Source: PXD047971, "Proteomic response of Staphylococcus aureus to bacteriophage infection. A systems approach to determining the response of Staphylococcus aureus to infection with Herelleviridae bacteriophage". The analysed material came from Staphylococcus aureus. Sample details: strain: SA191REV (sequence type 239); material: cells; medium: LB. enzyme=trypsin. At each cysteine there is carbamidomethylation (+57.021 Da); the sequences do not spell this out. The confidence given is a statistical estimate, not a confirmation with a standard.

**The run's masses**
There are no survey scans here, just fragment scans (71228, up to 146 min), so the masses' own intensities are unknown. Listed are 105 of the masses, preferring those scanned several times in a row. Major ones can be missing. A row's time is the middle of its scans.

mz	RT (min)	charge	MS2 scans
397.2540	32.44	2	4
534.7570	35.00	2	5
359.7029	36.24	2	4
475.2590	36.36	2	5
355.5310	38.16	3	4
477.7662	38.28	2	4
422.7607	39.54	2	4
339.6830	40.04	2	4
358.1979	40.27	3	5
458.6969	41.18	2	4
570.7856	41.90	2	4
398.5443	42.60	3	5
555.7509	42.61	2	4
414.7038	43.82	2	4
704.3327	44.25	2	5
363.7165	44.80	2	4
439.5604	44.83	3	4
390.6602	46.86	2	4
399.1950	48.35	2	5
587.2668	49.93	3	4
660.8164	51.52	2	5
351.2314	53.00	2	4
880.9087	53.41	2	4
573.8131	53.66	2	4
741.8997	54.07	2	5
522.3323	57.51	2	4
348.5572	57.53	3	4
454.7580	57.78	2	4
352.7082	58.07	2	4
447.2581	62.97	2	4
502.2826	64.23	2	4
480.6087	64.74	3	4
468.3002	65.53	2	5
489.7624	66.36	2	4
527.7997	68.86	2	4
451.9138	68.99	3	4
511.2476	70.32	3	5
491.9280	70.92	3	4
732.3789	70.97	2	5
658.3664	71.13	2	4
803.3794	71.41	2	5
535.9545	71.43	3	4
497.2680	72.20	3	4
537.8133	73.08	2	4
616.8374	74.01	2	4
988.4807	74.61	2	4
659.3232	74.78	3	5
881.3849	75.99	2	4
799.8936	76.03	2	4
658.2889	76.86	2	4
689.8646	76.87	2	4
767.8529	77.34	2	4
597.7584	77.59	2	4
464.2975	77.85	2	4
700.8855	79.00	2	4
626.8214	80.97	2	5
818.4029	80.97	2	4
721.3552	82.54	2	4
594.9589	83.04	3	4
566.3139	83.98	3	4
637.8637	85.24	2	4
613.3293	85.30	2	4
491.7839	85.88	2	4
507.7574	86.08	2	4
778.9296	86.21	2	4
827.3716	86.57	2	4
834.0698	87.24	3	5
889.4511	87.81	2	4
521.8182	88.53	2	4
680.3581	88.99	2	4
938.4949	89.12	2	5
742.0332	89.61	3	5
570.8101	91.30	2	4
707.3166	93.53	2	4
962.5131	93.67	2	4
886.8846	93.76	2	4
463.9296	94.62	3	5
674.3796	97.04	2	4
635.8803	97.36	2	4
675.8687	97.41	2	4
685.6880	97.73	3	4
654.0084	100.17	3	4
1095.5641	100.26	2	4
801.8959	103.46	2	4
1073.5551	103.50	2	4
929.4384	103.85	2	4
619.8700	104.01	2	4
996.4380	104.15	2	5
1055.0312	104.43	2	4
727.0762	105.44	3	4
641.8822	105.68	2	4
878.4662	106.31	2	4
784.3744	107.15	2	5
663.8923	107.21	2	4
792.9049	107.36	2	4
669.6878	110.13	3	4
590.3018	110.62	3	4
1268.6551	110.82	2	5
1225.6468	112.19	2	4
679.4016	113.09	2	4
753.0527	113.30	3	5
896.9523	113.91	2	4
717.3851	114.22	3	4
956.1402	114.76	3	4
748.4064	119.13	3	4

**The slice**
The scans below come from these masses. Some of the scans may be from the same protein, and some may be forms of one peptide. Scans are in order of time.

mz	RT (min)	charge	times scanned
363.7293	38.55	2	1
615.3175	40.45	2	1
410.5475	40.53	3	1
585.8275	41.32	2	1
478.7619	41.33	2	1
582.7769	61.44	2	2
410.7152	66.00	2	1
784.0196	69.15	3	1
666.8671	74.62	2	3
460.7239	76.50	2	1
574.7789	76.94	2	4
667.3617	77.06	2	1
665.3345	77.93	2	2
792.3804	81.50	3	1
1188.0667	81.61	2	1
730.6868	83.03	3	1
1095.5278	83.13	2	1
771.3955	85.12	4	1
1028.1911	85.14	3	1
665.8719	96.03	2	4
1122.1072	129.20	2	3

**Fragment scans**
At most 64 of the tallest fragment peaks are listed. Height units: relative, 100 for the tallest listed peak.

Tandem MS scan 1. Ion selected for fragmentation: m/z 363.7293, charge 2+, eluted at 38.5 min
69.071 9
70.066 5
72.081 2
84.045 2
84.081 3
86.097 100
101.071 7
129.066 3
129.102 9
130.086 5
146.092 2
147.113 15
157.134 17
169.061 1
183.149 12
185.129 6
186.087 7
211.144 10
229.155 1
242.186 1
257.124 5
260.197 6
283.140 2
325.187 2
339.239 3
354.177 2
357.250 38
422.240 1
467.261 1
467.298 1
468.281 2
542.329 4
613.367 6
Peaks accounted for:
m/z 147.11: y1 +K
m/z 260.20: y2 +L
m/z 357.25: y3 +P
m/z 542.33: y5 +GQ
m/z 613.37: y6 +A
m/z 185.13: b2 +IA
m/z 467.26: b5 +GQP
m/z 129.10: y1-18
m/z 130.09: y1-17
m/z 242.19: y2-18
m/z 339.24: y3-18
m/z 467.30: y4-18
m/z 468.28: y4-17
m/z 157.13: a2
m/z 129.07: int AG
m/z 183.15: int PL-28
m/z 186.09: int GQ
m/z 211.14: int PL
m/z 257.12: int AGQ
m/z 283.14: int GQP
m/z 354.18: int AGQP
m/z 70.07: imm. P
m/z 84.05: imm. Q-17
m/z 84.08: imm. K-17
m/z 86.10: imm. L/I
m/z 101.07: imm. Q
Plausible peptides:
  IAGQPLK, probability 98%
From: L-lactate dehydrogenase 1 (ldh1, P65255)

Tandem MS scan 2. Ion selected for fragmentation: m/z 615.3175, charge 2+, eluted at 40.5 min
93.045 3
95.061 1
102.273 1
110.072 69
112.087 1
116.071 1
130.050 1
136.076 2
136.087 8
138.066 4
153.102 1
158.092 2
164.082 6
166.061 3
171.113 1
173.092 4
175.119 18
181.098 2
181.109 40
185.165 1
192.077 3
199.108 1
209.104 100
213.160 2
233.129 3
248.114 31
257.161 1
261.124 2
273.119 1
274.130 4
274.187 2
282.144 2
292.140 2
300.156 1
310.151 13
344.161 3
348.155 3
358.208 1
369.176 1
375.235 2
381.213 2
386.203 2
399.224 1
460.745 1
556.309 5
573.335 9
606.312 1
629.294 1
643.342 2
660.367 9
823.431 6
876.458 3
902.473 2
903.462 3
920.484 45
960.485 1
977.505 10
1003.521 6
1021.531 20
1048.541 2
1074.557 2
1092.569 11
Peaks accounted for:
m/z 175.12: y1 +R
m/z 274.19: y2 +V
m/z 375.24: y3 +T
m/z 573.34: y5 +PT
m/z 660.37: y6 +S
m/z 823.43: y7 +Y
m/z 920.48: y8 +P
m/z 460.75: y8^2
m/z 1021.53: y9 +T
m/z 1092.57: y10 +A
m/z 209.10: b2 +HA
m/z 310.15: b3 +T
m/z 158.09: y1-17
m/z 257.16: y2-17
m/z 358.21: y3-17
m/z 556.31: y5-17
m/z 643.34: y6-17
m/z 902.47: y8-18
m/z 903.46: y8-17
m/z 1003.52: y9-18
m/z 1074.56: y10-18
m/z 292.14: b3-18
m/z 181.11: a2
m/z 606.31: parent-18^2
m/z 171.11: int TP-28
m/z 173.09: int AT
m/z 181.10: int TP-18
m/z 199.11: int TP
m/z 233.13: int PY-28
m/z 261.12: int PY
m/z 282.14: int PTT-18
m/z 300.16: int PTT
m/z 348.16: int PYS
m/z 399.22: int PTTV
m/z 110.07: imm. H
m/z 112.09: imm. R-17
m/z 136.08: imm. Y
Plausible peptides:
  HATPYSPTTVR, probability 99%
From: L-lactate dehydrogenase 1 (ldh1, P65255)

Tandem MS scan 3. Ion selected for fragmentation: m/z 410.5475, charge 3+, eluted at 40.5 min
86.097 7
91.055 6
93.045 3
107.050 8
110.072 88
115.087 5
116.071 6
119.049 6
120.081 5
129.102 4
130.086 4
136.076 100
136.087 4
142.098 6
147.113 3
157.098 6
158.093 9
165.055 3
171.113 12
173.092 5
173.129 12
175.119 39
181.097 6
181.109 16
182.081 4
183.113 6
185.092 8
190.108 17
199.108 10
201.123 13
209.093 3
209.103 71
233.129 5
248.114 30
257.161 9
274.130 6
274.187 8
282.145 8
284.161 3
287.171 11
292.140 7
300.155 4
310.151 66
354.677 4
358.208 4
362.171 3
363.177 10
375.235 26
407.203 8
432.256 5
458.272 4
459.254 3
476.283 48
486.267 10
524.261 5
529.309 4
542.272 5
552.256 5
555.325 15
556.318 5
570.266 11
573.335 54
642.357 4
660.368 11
The same neutral mass as scan 2, at another charge and at about the same time. The peaks in common include that scan's b2, b3, y1, y2, y3, y5 and y6.
Peaks accounted for:
m/z 175.12: y1 +R
m/z 274.19: y2 +V
m/z 375.24: y3 +T
m/z 476.28: y4 +T
m/z 573.34: y5 +P
m/z 287.17: y5^2
m/z 660.37: y6 +S
m/z 209.10: b2 +HA
m/z 310.15: b3 +T
m/z 407.20: b4 +P
m/z 570.27: b5 +Y
m/z 158.09: y1-17
m/z 257.16: y2-17
m/z 358.21: y3-17
m/z 458.27: y4-18
m/z 459.25: y4-17
m/z 555.33: y5-18
m/z 642.36: y6-18
m/z 292.14: b3-18
m/z 552.26: b5-18
m/z 181.11: a2
m/z 542.27: a5
m/z 157.10: int SP-28
m/z 171.11: int TP-28
m/z 173.09: int AT
m/z 173.13: int TV-28
m/z 181.10: int TP-18
m/z 183.11: int TV-18
m/z 185.09: int SP
m/z 199.11: int TP
m/z 201.12: int TV
m/z 282.15: int PTT-18
m/z 300.16: int PTT
m/z 362.17: int TPY
m/z 110.07: imm. H
m/z 136.08: imm. Y
Plausible peptides:
  HATPYSPTTVR, probability 99%
From: L-lactate dehydrogenase 1 (ldh1, P65255)

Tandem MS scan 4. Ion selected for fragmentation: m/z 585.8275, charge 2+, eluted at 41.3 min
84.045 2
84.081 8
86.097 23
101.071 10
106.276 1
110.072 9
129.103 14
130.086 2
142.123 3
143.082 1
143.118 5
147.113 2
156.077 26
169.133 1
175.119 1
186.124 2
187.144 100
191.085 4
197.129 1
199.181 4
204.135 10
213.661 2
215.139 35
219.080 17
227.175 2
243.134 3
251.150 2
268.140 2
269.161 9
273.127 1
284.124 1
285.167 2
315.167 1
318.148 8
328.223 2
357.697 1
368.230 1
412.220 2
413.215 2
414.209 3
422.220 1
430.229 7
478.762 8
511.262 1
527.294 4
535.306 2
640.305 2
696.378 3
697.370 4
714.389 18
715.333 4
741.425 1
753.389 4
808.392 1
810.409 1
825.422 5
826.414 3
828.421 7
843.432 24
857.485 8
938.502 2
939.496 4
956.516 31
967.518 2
Peaks accounted for:
m/z 147.11: y1 +K
m/z 204.14: y2 +G
m/z 430.23: y4 +PE
m/z 714.39: y6 +QR
m/z 357.70: y6^2
m/z 843.43: y7 +E
m/z 422.22: y7^2
m/z 956.52: y8 +L
m/z 478.76: y8^2
m/z 535.31: y9^2 +L
m/z 215.14: b2 +TL
m/z 328.22: b3 +L
m/z 741.43: b6 +EQR
m/z 967.52: b8 +PE
m/z 129.10: y1-18
m/z 130.09: y1-17
m/z 186.12: y2-18
m/z 315.17: y3-18
m/z 412.22: y4-18
m/z 696.38: y6-18
m/z 697.37: y6-17
m/z 825.42: y7-18
m/z 413.22: y7-18^2
m/z 938.50: y8-18
m/z 939.50: y8-17
m/z 197.13: b2-18
m/z 187.14: a2
m/z 199.18: int LL-28
m/z 227.18: int LL
m/z 243.13: int LE
m/z 284.12: int PEG
m/z 285.17: int QR
m/z 414.21: int EQR
m/z 511.26: int EQRP
m/z 527.29: int LEQR
m/z 84.05: imm. E-18
m/z 84.08: imm. K-17
m/z 86.10: imm. L/I
m/z 101.07: imm. Q
Plausible peptides:
  TLLEQRPEGK, probability 99%
From: L-lactate dehydrogenase 1 (ldh1, P65255)

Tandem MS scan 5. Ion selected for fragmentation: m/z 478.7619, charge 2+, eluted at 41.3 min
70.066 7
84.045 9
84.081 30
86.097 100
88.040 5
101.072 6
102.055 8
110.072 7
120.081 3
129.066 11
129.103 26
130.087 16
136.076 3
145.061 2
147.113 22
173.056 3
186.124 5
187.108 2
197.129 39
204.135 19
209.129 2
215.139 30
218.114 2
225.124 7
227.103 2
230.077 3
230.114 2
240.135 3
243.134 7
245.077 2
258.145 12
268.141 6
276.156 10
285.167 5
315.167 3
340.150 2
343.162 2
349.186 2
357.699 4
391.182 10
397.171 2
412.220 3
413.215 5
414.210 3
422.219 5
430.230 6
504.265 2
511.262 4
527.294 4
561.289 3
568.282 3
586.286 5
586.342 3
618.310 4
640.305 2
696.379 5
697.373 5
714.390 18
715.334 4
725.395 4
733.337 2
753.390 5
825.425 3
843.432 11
Against scan 4, this peptide measures about 214.13 Da lighter. Recurring here: that scan's y1, y2, y4, y6, y6^2, y7 and y7^2. Shifted by that mass: scan 4's b6 to 527.29 (b4 here), b8 to 753.39 (b6 here).
Peaks accounted for:
m/z 147.11: y1 +K
m/z 204.14: y2 +G
m/z 430.23: y4 +PE
m/z 714.39: y6 +QR
m/z 357.70: y6^2
m/z 843.43: y7 +E
m/z 422.22: y7^2
m/z 243.13: b2 +LE
m/z 527.29: b4 +QR
m/z 753.39: b6 +PE
m/z 129.10: y1-18
m/z 130.09: y1-17
m/z 186.12: y2-18
m/z 187.11: y2-17
m/z 315.17: y3-18
m/z 412.22: y4-18
m/z 696.38: y6-18
m/z 349.19: y6-17^2
m/z 825.43: y7-18
m/z 413.22: y7-18^2
m/z 225.12: b2-18
m/z 215.14: a2
m/z 725.40: a6
m/z 227.10: int PE
m/z 285.17: int QR
m/z 414.21: int EQR
m/z 511.26: int EQRP
m/z 70.07: imm. P
m/z 84.05: imm. E-18
m/z 84.08: imm. K-17
m/z 86.10: imm. L/I
m/z 101.07: imm. Q
m/z 102.06: imm. E
Plausible peptides:
  LEQRPEGK, probability 99%
From: L-lactate dehydrogenase 1 (ldh1, P65255)

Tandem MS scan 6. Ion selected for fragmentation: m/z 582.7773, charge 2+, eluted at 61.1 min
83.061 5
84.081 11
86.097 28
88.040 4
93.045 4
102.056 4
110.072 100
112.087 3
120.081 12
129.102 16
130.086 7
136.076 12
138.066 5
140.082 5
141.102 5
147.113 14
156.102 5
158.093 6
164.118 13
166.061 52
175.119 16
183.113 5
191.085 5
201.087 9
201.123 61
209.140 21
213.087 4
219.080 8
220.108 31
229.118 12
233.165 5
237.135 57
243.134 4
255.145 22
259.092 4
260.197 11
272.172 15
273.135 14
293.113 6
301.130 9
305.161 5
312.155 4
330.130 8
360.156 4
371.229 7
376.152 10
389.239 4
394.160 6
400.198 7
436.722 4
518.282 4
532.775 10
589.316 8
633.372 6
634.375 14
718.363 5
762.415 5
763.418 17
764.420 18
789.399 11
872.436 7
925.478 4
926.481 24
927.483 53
Peaks accounted for:
m/z 147.11: y1 +K
m/z 260.20: y2 +L
m/z 389.24: y3 +E
m/z 518.28: y4 +E
m/z 589.32: y5 +A
m/z 718.36: y6 +E
m/z 789.40: y7 +A
m/z 229.12: b2 +DI
m/z 376.15: b3 +M[Oxidation]
m/z 129.10: y1-18
m/z 130.09: y1-17
m/z 371.23: y3-18
m/z 872.44: y8-64
m/z 312.16: b3-64
m/z 88.04: a1
m/z 201.12: a2
m/z 330.13: int EAE
m/z 84.08: imm. K-17
m/z 86.10: imm. L/I
m/z 102.06: imm. E
Plausible peptides:
  DIM[Oxidation]AEAEELK, probability 99%
From: L-lactate dehydrogenase 1 (ldh1, P65255)
Apparently also in the isolation window: VHYETFIPR/2 at m/z 581.31, with y1 175.12, b2 237.14, y2 272.17, b3 400.20, y5 633.37, y6 762.42, y7 925.48

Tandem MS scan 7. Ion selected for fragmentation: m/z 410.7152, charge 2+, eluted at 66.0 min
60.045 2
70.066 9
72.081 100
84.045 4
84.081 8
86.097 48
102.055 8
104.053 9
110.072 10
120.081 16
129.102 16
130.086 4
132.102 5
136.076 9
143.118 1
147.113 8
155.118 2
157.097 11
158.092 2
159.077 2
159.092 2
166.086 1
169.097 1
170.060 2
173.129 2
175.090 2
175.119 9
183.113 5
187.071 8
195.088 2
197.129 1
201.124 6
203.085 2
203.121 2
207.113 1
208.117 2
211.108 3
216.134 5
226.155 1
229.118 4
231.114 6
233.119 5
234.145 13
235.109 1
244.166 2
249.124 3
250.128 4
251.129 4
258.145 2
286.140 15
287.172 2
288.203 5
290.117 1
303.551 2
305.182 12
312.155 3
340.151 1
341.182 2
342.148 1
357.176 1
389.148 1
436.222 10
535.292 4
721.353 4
Peaks accounted for:
m/z 147.11: y1 +K
m/z 234.15: y2 +S
m/z 305.18: y3 +A
m/z 436.22: y4 +M
m/z 535.29: y5 +V
m/z 721.35: y7 +GE
m/z 157.10: b2 +VG
m/z 286.14: b3 +E
m/z 130.09: y1-17
m/z 216.13: y2-18
m/z 287.17: y3-18
m/z 129.10: a2
m/z 258.15: a3
m/z 159.08: int AS
m/z 175.09: int MA-28
m/z 187.07: int GE
m/z 201.12: int EV-28
m/z 203.09: int MA
m/z 203.12: int VM-28
m/z 211.11: int EV-18
m/z 229.12: int EV
m/z 231.11: int VM
m/z 290.12: int MAS
m/z 60.05: imm. S
m/z 72.08: imm. V
m/z 84.05: imm. E-18
m/z 84.08: imm. K-17
m/z 102.06: imm. E
m/z 104.05: imm. M
Plausible peptides:
  VGEVMASK, probability 99%
From: L-lactate dehydrogenase 1 (ldh1, P65255)

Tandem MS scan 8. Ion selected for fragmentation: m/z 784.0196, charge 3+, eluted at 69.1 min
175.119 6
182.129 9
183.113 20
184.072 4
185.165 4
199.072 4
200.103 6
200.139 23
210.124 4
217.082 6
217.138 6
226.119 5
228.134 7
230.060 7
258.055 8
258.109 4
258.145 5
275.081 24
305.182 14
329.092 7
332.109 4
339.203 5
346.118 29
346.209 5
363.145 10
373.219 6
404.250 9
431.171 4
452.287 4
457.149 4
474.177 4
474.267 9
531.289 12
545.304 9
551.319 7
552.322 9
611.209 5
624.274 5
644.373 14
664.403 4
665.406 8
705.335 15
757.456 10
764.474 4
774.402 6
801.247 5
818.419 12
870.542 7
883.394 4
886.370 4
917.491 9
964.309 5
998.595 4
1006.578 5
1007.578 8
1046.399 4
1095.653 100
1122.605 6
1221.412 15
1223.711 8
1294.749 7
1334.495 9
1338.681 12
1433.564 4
Peaks accounted for:
m/z 346.21: y3 +AQK
m/z 474.27: y5 +GA
m/z 545.30: y6 +A
m/z 705.34: y7 +C
m/z 818.42: y8 +I
m/z 917.49: y9 +V
m/z 258.11: b3 +AGE
m/z 1221.41: b11
m/z 611.21: b11^2
m/z 1334.50: b12 +L
m/z 1433.56: b13 +V
m/z 258.15: y2-17
Plausible peptides:
  AGEYSDCHDADLVVICAGAAQK, probability 90%
From: L-lactate dehydrogenase 1 (ldh1, P65255)

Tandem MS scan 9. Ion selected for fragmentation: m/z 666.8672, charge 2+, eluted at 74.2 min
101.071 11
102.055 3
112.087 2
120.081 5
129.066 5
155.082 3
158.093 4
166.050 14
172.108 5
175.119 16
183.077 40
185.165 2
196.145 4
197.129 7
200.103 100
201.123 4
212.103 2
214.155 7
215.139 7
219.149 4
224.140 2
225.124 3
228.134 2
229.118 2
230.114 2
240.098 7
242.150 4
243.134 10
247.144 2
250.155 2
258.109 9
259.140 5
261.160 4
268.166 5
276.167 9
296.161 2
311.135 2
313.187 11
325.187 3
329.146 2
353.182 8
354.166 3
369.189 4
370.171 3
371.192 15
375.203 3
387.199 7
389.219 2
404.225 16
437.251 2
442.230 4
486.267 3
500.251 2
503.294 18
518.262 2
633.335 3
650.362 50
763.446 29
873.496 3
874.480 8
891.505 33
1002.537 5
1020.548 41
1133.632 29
Peaks accounted for:
m/z 175.12: y1 +R
m/z 276.17: y2 +T
m/z 404.23: y3 +Q
m/z 503.29: y4 +V
m/z 650.36: y5 +F
m/z 763.45: y6 +I
m/z 891.51: y7 +Q
m/z 1020.55: y8 +E
m/z 1133.63: y9 +I
m/z 200.10: b2 +AQ
m/z 313.19: b3 +I
m/z 442.23: b4 +E
m/z 158.09: y1-17
m/z 259.14: y2-17
m/z 387.20: y3-17
m/z 486.27: y4-17
m/z 633.34: y5-17
m/z 873.50: y7-18
m/z 874.48: y7-17
m/z 437.25: y7-18^2
m/z 1002.54: y8-18
m/z 183.08: b2-17
m/z 296.16: b3-17
m/z 172.11: a2
m/z 212.10: int QT-18
m/z 214.16: int QI-28
m/z 215.14: int IE-28
m/z 219.15: int FV-28
m/z 225.12: int IE-18
m/z 228.13: int VQ
m/z 230.11: int QT
m/z 240.10: int EQ-18
m/z 242.15: int QI
m/z 243.13: int IE
m/z 247.14: int FV
m/z 258.11: int EQ
m/z 261.16: int IF
m/z 353.18: int QIE-18
m/z 371.19: int QIE
m/z 375.20: int FVQ
m/z 389.22: int QIF
m/z 518.26: int EQIF
m/z 101.07: imm. Q
m/z 102.06: imm. E
m/z 112.09: imm. R-17
m/z 120.08: imm. F
Plausible peptides:
  AQIEQIFVQTR, probability 99%
From: L-lactate dehydrogenase 1 (ldh1, P65255)

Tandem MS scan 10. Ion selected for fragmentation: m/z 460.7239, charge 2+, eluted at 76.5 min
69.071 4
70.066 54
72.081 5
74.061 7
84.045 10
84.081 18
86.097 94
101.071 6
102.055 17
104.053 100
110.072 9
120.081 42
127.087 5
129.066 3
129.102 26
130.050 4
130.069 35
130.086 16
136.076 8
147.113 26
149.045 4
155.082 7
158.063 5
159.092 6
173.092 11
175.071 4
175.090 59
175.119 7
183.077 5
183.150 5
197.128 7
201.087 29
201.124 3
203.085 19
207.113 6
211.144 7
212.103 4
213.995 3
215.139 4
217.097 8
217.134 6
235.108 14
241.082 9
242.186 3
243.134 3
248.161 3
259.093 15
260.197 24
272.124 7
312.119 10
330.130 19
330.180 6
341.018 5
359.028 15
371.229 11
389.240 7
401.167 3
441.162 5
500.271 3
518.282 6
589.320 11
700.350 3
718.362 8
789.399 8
Compared with scan 6, the neutral mass is about 244.11 Da lighter. The peaks in common include scan 6's y1, y2, y3, y4, y5, y6 and y7.
Peaks accounted for:
m/z 147.11: y1 +K
m/z 260.20: y2 +L
m/z 389.24: y3 +E
m/z 518.28: y4 +E
m/z 589.32: y5 +A
m/z 718.36: y6 +E
m/z 789.40: y7 +A
m/z 203.09: b2 +MA
m/z 129.10: y1-18
m/z 130.09: y1-17
m/z 242.19: y2-18
m/z 371.23: y3-18
m/z 500.27: y4-18
m/z 700.35: y6-18
m/z 175.09: a2
m/z 173.09: int AE-28
m/z 183.08: int AE-18
m/z 201.09: int AE
m/z 215.14: int EL-28
m/z 241.08: int EE-18
m/z 243.13: int EL
m/z 259.09: int EE
m/z 272.12: int AEA
m/z 312.12: int EAE-18
m/z 330.13: int EAE
m/z 401.17: int AEAE
m/z 84.05: imm. E-18
m/z 84.08: imm. K-17
m/z 86.10: imm. L/I
m/z 102.06: imm. E
m/z 104.05: imm. M
Plausible peptides:
  MAEAEELK, probability 99%
From: L-lactate dehydrogenase 1 (ldh1, P65255)

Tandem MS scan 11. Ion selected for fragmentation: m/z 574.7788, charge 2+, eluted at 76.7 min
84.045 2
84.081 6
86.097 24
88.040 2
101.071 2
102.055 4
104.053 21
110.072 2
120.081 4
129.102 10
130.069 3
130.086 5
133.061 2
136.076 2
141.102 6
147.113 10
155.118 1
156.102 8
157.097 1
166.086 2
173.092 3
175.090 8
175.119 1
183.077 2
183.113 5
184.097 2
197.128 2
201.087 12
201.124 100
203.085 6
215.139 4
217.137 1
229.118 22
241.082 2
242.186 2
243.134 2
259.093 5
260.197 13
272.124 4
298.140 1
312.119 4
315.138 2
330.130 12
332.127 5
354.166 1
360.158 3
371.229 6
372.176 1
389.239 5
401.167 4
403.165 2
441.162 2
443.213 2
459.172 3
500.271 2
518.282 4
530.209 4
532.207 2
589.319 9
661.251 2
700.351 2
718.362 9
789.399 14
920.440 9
Relative to scan 6, this peptide measures about 16.00 Da lighter. Recurring here: scan 6's b2, y1, y2, y3, y4, y5, y6 and y7. Shifted by that mass: that scan's b3 to 360.16.
Peaks accounted for:
m/z 147.11: y1 +K
m/z 260.20: y2 +L
m/z 389.24: y3 +E
m/z 518.28: y4 +E
m/z 589.32: y5 +A
m/z 718.36: y6 +E
m/z 789.40: y7 +A
m/z 920.44: y8 +M
m/z 229.12: b2 +DI
m/z 360.16: b3 +M
m/z 129.10: y1-18
m/z 130.09: y1-17
m/z 242.19: y2-18
m/z 371.23: y3-18
m/z 500.27: y4-18
m/z 700.35: y6-18
m/z 88.04: a1
m/z 201.12: a2
m/z 173.09: int AE-28
m/z 175.09: int MA-28
m/z 183.08: int AE-18
m/z 201.09: int AE
m/z 203.09: int MA
m/z 215.14: int EL-28
m/z 241.08: int EE-18
m/z 243.13: int EL
m/z 259.09: int EE
m/z 272.12: int AEA
m/z 312.12: int EAE-18
m/z 330.13: int EAE
m/z 332.13: int MAE
m/z 354.17: int EEL-18
m/z 372.18: int EEL
m/z 401.17: int AEAE
m/z 403.17: int MAEA
m/z 443.21: int AEEL
m/z 459.17: int EAEE
m/z 84.05: imm. E-18
m/z 84.08: imm. K-17
m/z 86.10: imm. L/I
m/z 102.06: imm. E
m/z 104.05: imm. M
Plausible peptides:
  DIMAEAEELK, probability 99%
From: L-lactate dehydrogenase 1 (ldh1, P65255)

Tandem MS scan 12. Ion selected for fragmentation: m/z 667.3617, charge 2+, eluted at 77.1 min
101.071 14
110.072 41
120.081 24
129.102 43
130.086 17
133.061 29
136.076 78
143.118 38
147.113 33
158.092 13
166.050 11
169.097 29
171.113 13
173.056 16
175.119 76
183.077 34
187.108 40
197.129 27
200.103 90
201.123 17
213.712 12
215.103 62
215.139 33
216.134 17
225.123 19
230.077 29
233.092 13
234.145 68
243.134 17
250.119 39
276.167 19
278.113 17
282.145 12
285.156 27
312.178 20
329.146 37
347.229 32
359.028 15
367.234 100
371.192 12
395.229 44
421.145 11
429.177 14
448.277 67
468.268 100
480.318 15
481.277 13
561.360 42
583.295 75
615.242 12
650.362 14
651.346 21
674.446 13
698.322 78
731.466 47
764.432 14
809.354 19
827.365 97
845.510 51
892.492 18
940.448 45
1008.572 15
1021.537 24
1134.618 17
Compared with scan 9, this peptide measures about 0.99 Da heavier. Shared peaks include that scan's b2, y1 and y2. Shifted by that mass: scan 9's y5 to 651.35, y6 to 764.43, y7 to 892.49, y8 to 1021.54, y9 to 1134.62.
Peaks accounted for:
m/z 175.12: y1 +R
m/z 276.17: y2 +T
m/z 651.35: y5 +FVQ[Deamidated]
m/z 764.43: y6 +I
m/z 892.49: y7 +Q
m/z 1021.54: y8 +E
m/z 1134.62: y9 +I
m/z 200.10: b2 +AQ
m/z 158.09: y1-17
m/z 183.08: b2-17
m/z 101.07: imm. Q
m/z 120.08: imm. F
Plausible peptides:
  AQIEQIFVQ[Deamidated]TR, probability 90%
From: L-lactate dehydrogenase 1 (ldh1, P65255)

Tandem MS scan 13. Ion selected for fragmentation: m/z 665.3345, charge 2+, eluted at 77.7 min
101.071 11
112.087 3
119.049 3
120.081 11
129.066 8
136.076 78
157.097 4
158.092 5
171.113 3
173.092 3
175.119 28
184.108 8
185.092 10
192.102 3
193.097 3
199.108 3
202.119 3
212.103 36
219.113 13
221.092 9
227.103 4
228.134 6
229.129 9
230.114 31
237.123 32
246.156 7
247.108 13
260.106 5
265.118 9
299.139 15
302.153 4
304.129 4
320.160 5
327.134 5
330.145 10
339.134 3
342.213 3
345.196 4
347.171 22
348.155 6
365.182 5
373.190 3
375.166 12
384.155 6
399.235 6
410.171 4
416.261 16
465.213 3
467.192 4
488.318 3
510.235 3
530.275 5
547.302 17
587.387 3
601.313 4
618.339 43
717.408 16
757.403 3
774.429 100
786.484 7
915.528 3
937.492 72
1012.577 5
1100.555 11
Peaks accounted for:
m/z 175.12: y1 +R
m/z 246.16: y2 +A
m/z 416.26: y4 +GL
m/z 547.30: y5 +M
m/z 618.34: y6 +A
m/z 717.41: y7 +V
m/z 774.43: y8 +G
m/z 937.49: y9 +Y
m/z 1100.56: y10 +Y
m/z 129.07: b2 +GA
m/z 230.11: b3 +T
m/z 158.09: y1-17
m/z 229.13: y2-17
m/z 342.21: y3-17
m/z 399.24: y4-17
m/z 530.28: y5-17
m/z 757.40: y8-17
m/z 212.10: b3-18
m/z 375.17: b4-18
m/z 101.07: a2
m/z 202.12: a3
m/z 157.10: int GV
m/z 171.11: int VA
m/z 173.09: int AT
m/z 193.10: int YG-28
m/z 221.09: int YG
m/z 228.13: int GVA
m/z 237.12: int TY-28
m/z 247.11: int TY-18
m/z 260.11: int AMG
m/z 265.12: int TY
m/z 299.14: int YY-28
m/z 302.15: int VAM
m/z 320.16: int YGV
m/z 327.13: int YY
m/z 373.19: int AMGL
m/z 384.16: int YYG
m/z 112.09: imm. R-17
m/z 136.08: imm. Y
Plausible peptides:
  GATYYGVAMGLAR, probability 99%
From: L-lactate dehydrogenase 1 (ldh1, P65255)

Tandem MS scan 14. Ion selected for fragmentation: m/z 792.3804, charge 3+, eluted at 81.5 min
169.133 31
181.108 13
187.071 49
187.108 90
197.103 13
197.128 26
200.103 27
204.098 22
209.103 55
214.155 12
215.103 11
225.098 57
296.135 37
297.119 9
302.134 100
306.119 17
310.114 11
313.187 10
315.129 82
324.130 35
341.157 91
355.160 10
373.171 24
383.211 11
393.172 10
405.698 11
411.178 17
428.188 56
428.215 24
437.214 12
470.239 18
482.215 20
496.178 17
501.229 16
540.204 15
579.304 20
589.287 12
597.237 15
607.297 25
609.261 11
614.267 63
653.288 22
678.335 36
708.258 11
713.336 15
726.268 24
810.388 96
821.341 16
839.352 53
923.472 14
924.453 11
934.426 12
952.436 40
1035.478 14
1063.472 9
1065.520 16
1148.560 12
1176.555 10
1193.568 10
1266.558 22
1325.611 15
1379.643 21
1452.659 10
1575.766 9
Peaks accounted for:
m/z 204.10: y2 +AN
m/z 341.16: y3 +H
m/z 428.19: y4 +S
m/z 614.27: y5 +W
m/z 713.34: y6 +V
m/z 810.39: y7 +P
m/z 405.70: y7^2
m/z 923.47: y8 +L
m/z 1325.61: y12
m/z 187.11: b2 +SV
m/z 302.13: b3 +D
m/z 373.17: b4 +A
m/z 501.23: b5 +Q
m/z 1452.66: b14
m/z 187.07: y2-17
m/z 324.13: y3-17
m/z 597.24: y5-17
m/z 355.16: b4-18
m/z 169.13: int PV-28
m/z 181.11: int HA-28
m/z 197.10: int SH-28
m/z 197.13: int PV
m/z 200.10: int AQ
m/z 209.10: int HA
m/z 215.10: int VD
m/z 225.10: int SH
m/z 296.14: int SHA
m/z 310.11: int HGD
m/z 313.19: int AQI
m/z 315.13: int DAQ
m/z 411.18: int WSH
m/z 428.22: int DAQI
m/z 437.21: int IGEH
m/z 470.24: int PVWS
m/z 482.22: int WSHA
m/z 607.30: int PVWSH
m/z 678.34: int PVWSHA
Plausible peptides:
  SVDAQIIGEHGDTELPVWSHAN, probability 99%
From: L-lactate dehydrogenase 1 (ldh1, P65255)

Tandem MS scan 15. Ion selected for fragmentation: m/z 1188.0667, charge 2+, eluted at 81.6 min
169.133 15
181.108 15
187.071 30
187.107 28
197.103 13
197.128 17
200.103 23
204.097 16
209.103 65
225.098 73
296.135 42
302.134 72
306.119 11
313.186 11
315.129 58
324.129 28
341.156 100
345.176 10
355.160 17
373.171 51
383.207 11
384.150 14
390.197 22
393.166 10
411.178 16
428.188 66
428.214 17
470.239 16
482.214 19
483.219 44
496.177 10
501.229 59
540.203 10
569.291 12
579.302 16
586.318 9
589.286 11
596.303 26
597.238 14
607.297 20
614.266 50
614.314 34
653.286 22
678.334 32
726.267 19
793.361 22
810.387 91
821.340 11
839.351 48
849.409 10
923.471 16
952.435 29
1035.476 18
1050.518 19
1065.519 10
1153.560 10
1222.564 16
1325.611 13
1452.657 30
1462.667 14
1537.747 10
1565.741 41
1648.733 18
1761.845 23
Same neutral mass as scan 14, in a different charge state and at about the same time. Shared peaks include scan 14's b14, y2, y3, y4, y5, y7, y8 and y12.
Peaks accounted for:
m/z 204.10: y2 +AN
m/z 341.16: y3 +H
m/z 428.19: y4 +S
m/z 614.27: y5 +W
m/z 810.39: y7 +PV
m/z 923.47: y8 +L
m/z 1153.56: y10 +TE
m/z 1325.61: y12 +GD
m/z 1462.67: y13 +H
m/z 1648.73: y15 +GE
m/z 187.11: b2 +SV
m/z 302.13: b3 +D
m/z 373.17: b4 +A
m/z 501.23: b5 +Q
m/z 614.31: b6 +I
m/z 1050.52: b10
m/z 1222.56: b12 +GD
m/z 1452.66: b14 +TE
m/z 1565.74: b15 +L
m/z 1761.85: b17 +PV
m/z 187.07: y2-17
m/z 324.13: y3-17
m/z 597.24: y5-17
m/z 793.36: y7-17
m/z 355.16: b4-18
m/z 483.22: b5-18
m/z 596.30: b6-18
m/z 345.18: a4
m/z 586.32: a6
m/z 1537.75: a15
m/z 169.13: int PV-28
m/z 181.11: int HA-28
m/z 197.10: int SH-28
m/z 197.13: int PV
m/z 200.10: int AQ
m/z 209.10: int HA
m/z 225.10: int SH
m/z 296.14: int SHA
m/z 313.19: int AQI
m/z 315.13: int DAQ
m/z 383.21: int PVW
m/z 393.17: int WSH-18
m/z 411.18: int WSH
m/z 428.21: int DAQI
m/z 470.24: int PVWS
m/z 482.21: int WSHA
m/z 607.30: int PVWSH
m/z 678.33: int PVWSHA
Plausible peptides:
  SVDAQIIGEHGDTELPVWSHAN, probability 99%
From: L-lactate dehydrogenase 1 (ldh1, P65255)

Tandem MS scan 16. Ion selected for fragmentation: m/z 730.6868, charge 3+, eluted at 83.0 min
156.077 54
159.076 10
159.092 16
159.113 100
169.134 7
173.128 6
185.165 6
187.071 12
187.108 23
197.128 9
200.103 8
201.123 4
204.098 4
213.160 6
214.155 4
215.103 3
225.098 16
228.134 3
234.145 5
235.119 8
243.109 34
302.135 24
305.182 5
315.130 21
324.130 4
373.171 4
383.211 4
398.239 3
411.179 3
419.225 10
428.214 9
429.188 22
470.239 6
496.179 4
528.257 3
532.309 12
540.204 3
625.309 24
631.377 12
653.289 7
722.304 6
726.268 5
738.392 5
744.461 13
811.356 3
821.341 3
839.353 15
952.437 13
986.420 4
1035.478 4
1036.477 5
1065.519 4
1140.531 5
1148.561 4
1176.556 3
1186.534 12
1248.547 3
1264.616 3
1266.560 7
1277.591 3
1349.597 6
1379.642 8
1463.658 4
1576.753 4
Compared with scan 15, the neutral mass is about 185.08 Da lighter. Shared peaks include that scan's b2, b3 and b4. Moved by the same mass: that scan's y3 to 156.08 (y1 here), y4 to 243.11 (y2 here), y5 to 429.19 (y3 here), y7 to 625.31 (y5 here), y8 to 738.39 (y6 here).
Peaks accounted for:
m/z 156.08: y1 +H
m/z 243.11: y2 +S
m/z 429.19: y3 +W
m/z 528.26: y4 +V
m/z 625.31: y5 +P
m/z 738.39: y6 +L
m/z 1140.53: y10
m/z 1277.59: y11 +H
m/z 1463.66: y13 +GE
m/z 187.11: b2 +SV
m/z 302.14: b3 +D
m/z 373.17: b4 +A
m/z 225.10: y2-18
m/z 411.18: y3-18
m/z 159.11: a2
m/z 159.08: int DA-28
m/z 169.13: int PV-28
m/z 187.07: int DA
m/z 197.13: int PV
m/z 200.10: int AQ
m/z 215.10: int VD
m/z 315.13: int DAQ
m/z 324.13: int GEH
m/z 428.21: int DAQI
m/z 470.24: int PVWS
m/z 159.09: imm. W
Plausible peptides:
  SVDAQIIGEHGDTELPVWSH, probability 99%
From: L-lactate dehydrogenase 1 (ldh1, P65255)

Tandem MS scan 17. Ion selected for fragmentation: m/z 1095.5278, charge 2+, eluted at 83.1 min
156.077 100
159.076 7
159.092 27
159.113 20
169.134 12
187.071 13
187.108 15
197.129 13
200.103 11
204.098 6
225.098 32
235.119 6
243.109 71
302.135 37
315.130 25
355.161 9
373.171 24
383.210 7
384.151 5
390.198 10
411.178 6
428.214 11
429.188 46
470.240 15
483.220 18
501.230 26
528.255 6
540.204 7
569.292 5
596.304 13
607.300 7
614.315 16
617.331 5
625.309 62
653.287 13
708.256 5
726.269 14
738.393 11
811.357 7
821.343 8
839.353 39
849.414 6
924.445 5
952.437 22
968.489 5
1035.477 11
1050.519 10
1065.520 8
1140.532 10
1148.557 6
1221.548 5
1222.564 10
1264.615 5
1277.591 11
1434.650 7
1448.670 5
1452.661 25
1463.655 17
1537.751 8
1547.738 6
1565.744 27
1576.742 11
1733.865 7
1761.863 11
The same neutral mass as scan 16, at another charge and at about the same time. Recurring here: scan 16's y2, y3, y4, y5, y6, y10, y11 and y13.
Peaks accounted for:
m/z 156.08: y1 +H
m/z 243.11: y2 +S
m/z 429.19: y3 +W
m/z 528.26: y4 +V
m/z 625.31: y5 +P
m/z 738.39: y6 +L
m/z 968.49: y8 +TE
m/z 1140.53: y10 +GD
m/z 1277.59: y11 +H
m/z 1463.66: y13 +GE
m/z 1576.74: y14 +I
m/z 187.11: b2 +SV
m/z 302.14: b3 +D
m/z 373.17: b4 +A
m/z 501.23: b5 +Q
m/z 614.32: b6 +I
m/z 1050.52: b10
m/z 1222.56: b12 +GD
m/z 1452.66: b14 +TE
m/z 1565.74: b15 +L
m/z 1761.86: b17 +PV
m/z 225.10: y2-18
m/z 411.18: y3-18
m/z 607.30: y5-18
m/z 355.16: b4-18
m/z 483.22: b5-18
m/z 596.30: b6-18
m/z 1434.65: b14-18
m/z 1547.74: b15-18
m/z 159.11: a2
m/z 1537.75: a15
m/z 1733.87: a17
m/z 159.08: int DA-28
m/z 169.13: int PV-28
m/z 187.07: int DA
m/z 197.13: int PV
m/z 200.10: int AQ
m/z 315.13: int DAQ
m/z 383.21: int PVW
m/z 428.21: int DAQI
m/z 470.24: int PVWS
m/z 159.09: imm. W
Plausible peptides:
  SVDAQIIGEHGDTELPVWSH, probability 99%
From: L-lactate dehydrogenase 1 (ldh1, P65255)

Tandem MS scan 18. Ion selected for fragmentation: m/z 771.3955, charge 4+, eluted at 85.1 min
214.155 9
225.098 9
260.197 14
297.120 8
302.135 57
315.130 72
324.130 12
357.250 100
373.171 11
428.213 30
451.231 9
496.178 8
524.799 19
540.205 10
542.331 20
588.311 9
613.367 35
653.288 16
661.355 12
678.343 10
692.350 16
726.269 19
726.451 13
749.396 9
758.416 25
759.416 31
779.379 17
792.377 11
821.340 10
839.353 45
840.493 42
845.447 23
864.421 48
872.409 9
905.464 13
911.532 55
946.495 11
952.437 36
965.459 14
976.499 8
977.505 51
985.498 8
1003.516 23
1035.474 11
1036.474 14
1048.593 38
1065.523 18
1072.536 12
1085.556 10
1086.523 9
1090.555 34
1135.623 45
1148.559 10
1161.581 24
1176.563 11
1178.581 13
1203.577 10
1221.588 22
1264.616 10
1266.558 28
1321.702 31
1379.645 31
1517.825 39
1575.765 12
Against scan 14, this peptide measures about 707.43 Da heavier. Recurring here: that scan's b3 and b4. Moved by the same mass: scan 14's y2 to 911.53 (y9 here), y3 to 1048.59 (y10 here), y4 to 1135.62 (y11 here), y5 to 1321.70 (y12 here), y7 to 1517.83 (y14 here).
Peaks accounted for:
m/z 260.20: y2 +LK
m/z 357.25: y3 +P
m/z 542.33: y5 +GQ
m/z 613.37: y6 +A
m/z 726.45: y7 +I
m/z 840.49: y8 +N
m/z 911.53: y9 +A
m/z 1048.59: y10 +H
m/z 524.80: y10^2
m/z 1135.62: y11 +S
m/z 1321.70: y12 +W
m/z 661.36: y12^2
m/z 1517.83: y14 +PV
m/z 759.42: y14^2
m/z 1085.56: y20^2
m/z 1178.58: y22^2 +GE
m/z 302.14: b3 +SVD
m/z 373.17: b4 +A
m/z 1086.52: b20^2
m/z 225.10: int SH
m/z 315.13: int DAQ
m/z 324.13: int GEH
m/z 428.21: int DAQI
Plausible peptides:
  SVDAQIIGEHGDTELPVWSHANIAGQPLK, probability 99%
From: L-lactate dehydrogenase 1 (ldh1, P65255)
Apparently also in the isolation window: LAHEINADLIMSGTSGLNAVER/3 at m/z 771.06, with b4 451.23, y5 588.31, b7 749.40, y7 758.42, y8 845.45, b8 864.42, y9 946.50, b9 977.51, y10 1003.52, y11 1090.56, y12 1221.59

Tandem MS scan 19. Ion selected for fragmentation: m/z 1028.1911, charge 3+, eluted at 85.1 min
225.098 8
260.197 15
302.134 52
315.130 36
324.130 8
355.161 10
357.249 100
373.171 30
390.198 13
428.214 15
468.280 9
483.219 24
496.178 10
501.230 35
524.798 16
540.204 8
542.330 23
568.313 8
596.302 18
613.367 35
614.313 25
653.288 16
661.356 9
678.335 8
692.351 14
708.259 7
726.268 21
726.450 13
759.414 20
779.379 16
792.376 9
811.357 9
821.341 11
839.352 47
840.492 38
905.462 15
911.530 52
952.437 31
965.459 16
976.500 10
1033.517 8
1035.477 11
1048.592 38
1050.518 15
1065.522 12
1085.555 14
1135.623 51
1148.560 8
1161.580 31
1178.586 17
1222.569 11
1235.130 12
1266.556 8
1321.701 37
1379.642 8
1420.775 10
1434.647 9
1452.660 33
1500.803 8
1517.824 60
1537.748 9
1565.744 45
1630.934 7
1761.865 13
The same neutral mass as scan 18, at another charge and at about the same time. Shared peaks include scan 18's y10^2, y11, y12, y12^2, y14, y14^2, y20^2 and y22^2.
Peaks accounted for:
m/z 260.20: y2 +LK
m/z 357.25: y3 +P
m/z 542.33: y5 +GQ
m/z 613.37: y6 +A
m/z 726.45: y7 +I
m/z 840.49: y8 +N
m/z 911.53: y9 +A
m/z 1048.59: y10 +H
m/z 524.80: y10^2
m/z 1135.62: y11 +S
m/z 568.31: y11^2
m/z 1321.70: y12 +W
m/z 661.36: y12^2
m/z 1420.78: y13 +V
m/z 1517.82: y14 +P
m/z 759.41: y14^2
m/z 1085.56: y20^2
m/z 1178.59: y22^2 +GE
m/z 1235.13: y23^2 +I
m/z 302.13: b3 +SVD
m/z 373.17: b4 +A
m/z 501.23: b5 +Q
m/z 614.31: b6 +I
m/z 1050.52: b10
m/z 1222.57: b12 +GD
m/z 1452.66: b14 +TE
m/z 1565.74: b15 +L
m/z 1761.87: b17 +PV
m/z 468.28: y4-17
m/z 1500.80: y14-17
m/z 355.16: b4-18
m/z 483.22: b5-18
m/z 596.30: b6-18
m/z 1434.65: b14-18
m/z 1537.75: a15
m/z 225.10: int SH
m/z 315.13: int DAQ
m/z 324.13: int GEH
m/z 428.21: int DAQI
m/z 678.34: int PVWSHA
Plausible peptides:
  SVDAQIIGEHGDTELPVWSHANIAGQPLK, probability 99%
From: L-lactate dehydrogenase 1 (ldh1, P65255)

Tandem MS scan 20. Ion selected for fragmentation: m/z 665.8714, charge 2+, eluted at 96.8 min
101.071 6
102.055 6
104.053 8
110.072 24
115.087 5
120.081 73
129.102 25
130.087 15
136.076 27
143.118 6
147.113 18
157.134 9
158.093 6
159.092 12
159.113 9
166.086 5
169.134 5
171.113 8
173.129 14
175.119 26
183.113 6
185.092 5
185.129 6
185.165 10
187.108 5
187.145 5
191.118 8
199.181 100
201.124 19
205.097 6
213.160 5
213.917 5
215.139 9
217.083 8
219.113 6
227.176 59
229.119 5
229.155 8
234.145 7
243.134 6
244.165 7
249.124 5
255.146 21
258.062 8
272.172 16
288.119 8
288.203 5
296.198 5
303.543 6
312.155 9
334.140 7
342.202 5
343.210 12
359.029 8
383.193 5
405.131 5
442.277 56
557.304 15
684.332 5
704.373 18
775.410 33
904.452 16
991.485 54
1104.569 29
Peaks accounted for:
m/z 175.12: y1 +R
m/z 272.17: y2 +P
m/z 343.21: y3 +A
m/z 442.28: y4 +V
m/z 557.30: y5 +D
m/z 704.37: y6 +F
m/z 775.41: y7 +A
m/z 904.45: y8 +E
m/z 991.49: y9 +S
m/z 1104.57: y10 +L
m/z 227.18: b2 +LL
m/z 158.09: y1-17
m/z 255.15: y2-17
m/z 199.18: a2
m/z 143.12: int VA-28
m/z 171.11: int VA
m/z 173.13: int LS-28
m/z 183.11: int LS-18
m/z 191.12: int AF-28
m/z 201.12: int LS
m/z 217.08: int SE
m/z 219.11: int AF
m/z 288.12: int SEA
m/z 334.14: int AFD
m/z 383.19: int DVAP
m/z 102.06: imm. E
m/z 120.08: imm. F
Plausible peptides:
  LLLSEAFDVAPR, probability 99%
From: L-lactate dehydrogenase 1 (ldh1, P65255)

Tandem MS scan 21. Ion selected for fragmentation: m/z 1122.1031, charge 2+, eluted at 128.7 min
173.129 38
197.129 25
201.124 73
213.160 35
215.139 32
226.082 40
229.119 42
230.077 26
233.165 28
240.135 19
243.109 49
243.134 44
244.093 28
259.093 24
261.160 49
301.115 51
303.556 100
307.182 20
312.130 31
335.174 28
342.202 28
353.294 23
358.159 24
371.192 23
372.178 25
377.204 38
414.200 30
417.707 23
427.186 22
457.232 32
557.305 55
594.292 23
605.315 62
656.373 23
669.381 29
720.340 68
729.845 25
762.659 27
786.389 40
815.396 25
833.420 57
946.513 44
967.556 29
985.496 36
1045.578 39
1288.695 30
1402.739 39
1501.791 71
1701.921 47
Peaks accounted for:
m/z 377.20: y3 +TEK
m/z 605.32: y5 +LD
m/z 720.34: y6 +D
m/z 833.42: y7 +I
m/z 946.51: y8 +I
m/z 1045.58: y9 +V
m/z 1402.74: y12 +DEL
m/z 1501.79: y13 +V
m/z 1701.92: y15 +SI
m/z 201.12: b2 +SL
m/z 173.13: a2
m/z 342.20: int ELV
m/z 358.16: int DEL
m/z 457.23: int IVDE
Plausible peptides:
  SLVNQSIVDELVIIDLDTEK, probability 99%
From: L-lactate dehydrogenase 1 (ldh1, P65255)

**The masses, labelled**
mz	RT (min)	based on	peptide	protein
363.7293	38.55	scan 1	IAGQPLK	ldh1
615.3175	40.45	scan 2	HATPYSPTTVR	ldh1
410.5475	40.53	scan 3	HATPYSPTTVR	ldh1
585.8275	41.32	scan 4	TLLEQRPEGK	ldh1
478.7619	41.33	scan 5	LEQRPEGK	ldh1
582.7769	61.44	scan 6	DIM[Oxidation]AEAEELK	ldh1
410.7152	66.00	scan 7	VGEVMASK	ldh1
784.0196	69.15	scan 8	AGEYSDCHDADLVVICAGAAQK	ldh1
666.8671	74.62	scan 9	AQIEQIFVQTR	ldh1
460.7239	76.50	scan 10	MAEAEELK	ldh1
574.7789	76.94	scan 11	DIMAEAEELK	ldh1
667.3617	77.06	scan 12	AQIEQIFVQ[Deamidated]TR	ldh1
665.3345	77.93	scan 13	GATYYGVAMGLAR	ldh1
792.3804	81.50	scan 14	SVDAQIIGEHGDTELPVWSHAN	ldh1
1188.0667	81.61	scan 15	SVDAQIIGEHGDTELPVWSHAN	ldh1
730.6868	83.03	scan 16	SVDAQIIGEHGDTELPVWSH	ldh1
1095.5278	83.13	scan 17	SVDAQIIGEHGDTELPVWSH	ldh1
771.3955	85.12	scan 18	SVDAQIIGEHGDTELPVWSHANIAGQPLK	ldh1
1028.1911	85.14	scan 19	SVDAQIIGEHGDTELPVWSHANIAGQPLK	ldh1
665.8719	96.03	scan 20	LLLSEAFDVAPR	ldh1
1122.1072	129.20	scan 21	SLVNQSIVDELVIIDLDTEK	ldh1

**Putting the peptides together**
- Scans 1, 2, 3, 4, 5, 6, 7, 8, 9, 10, 11, 12, 13, 14, 15, 16, 17, 18, 19, 20 and 21: 15 peptides of L-lactate dehydrogenase 1 (ldh1, P65255). These scans cover residues 24-43, 53-63, 66-87, 107-114, 158-219, 230-242 and 308-317 of its 317 residues.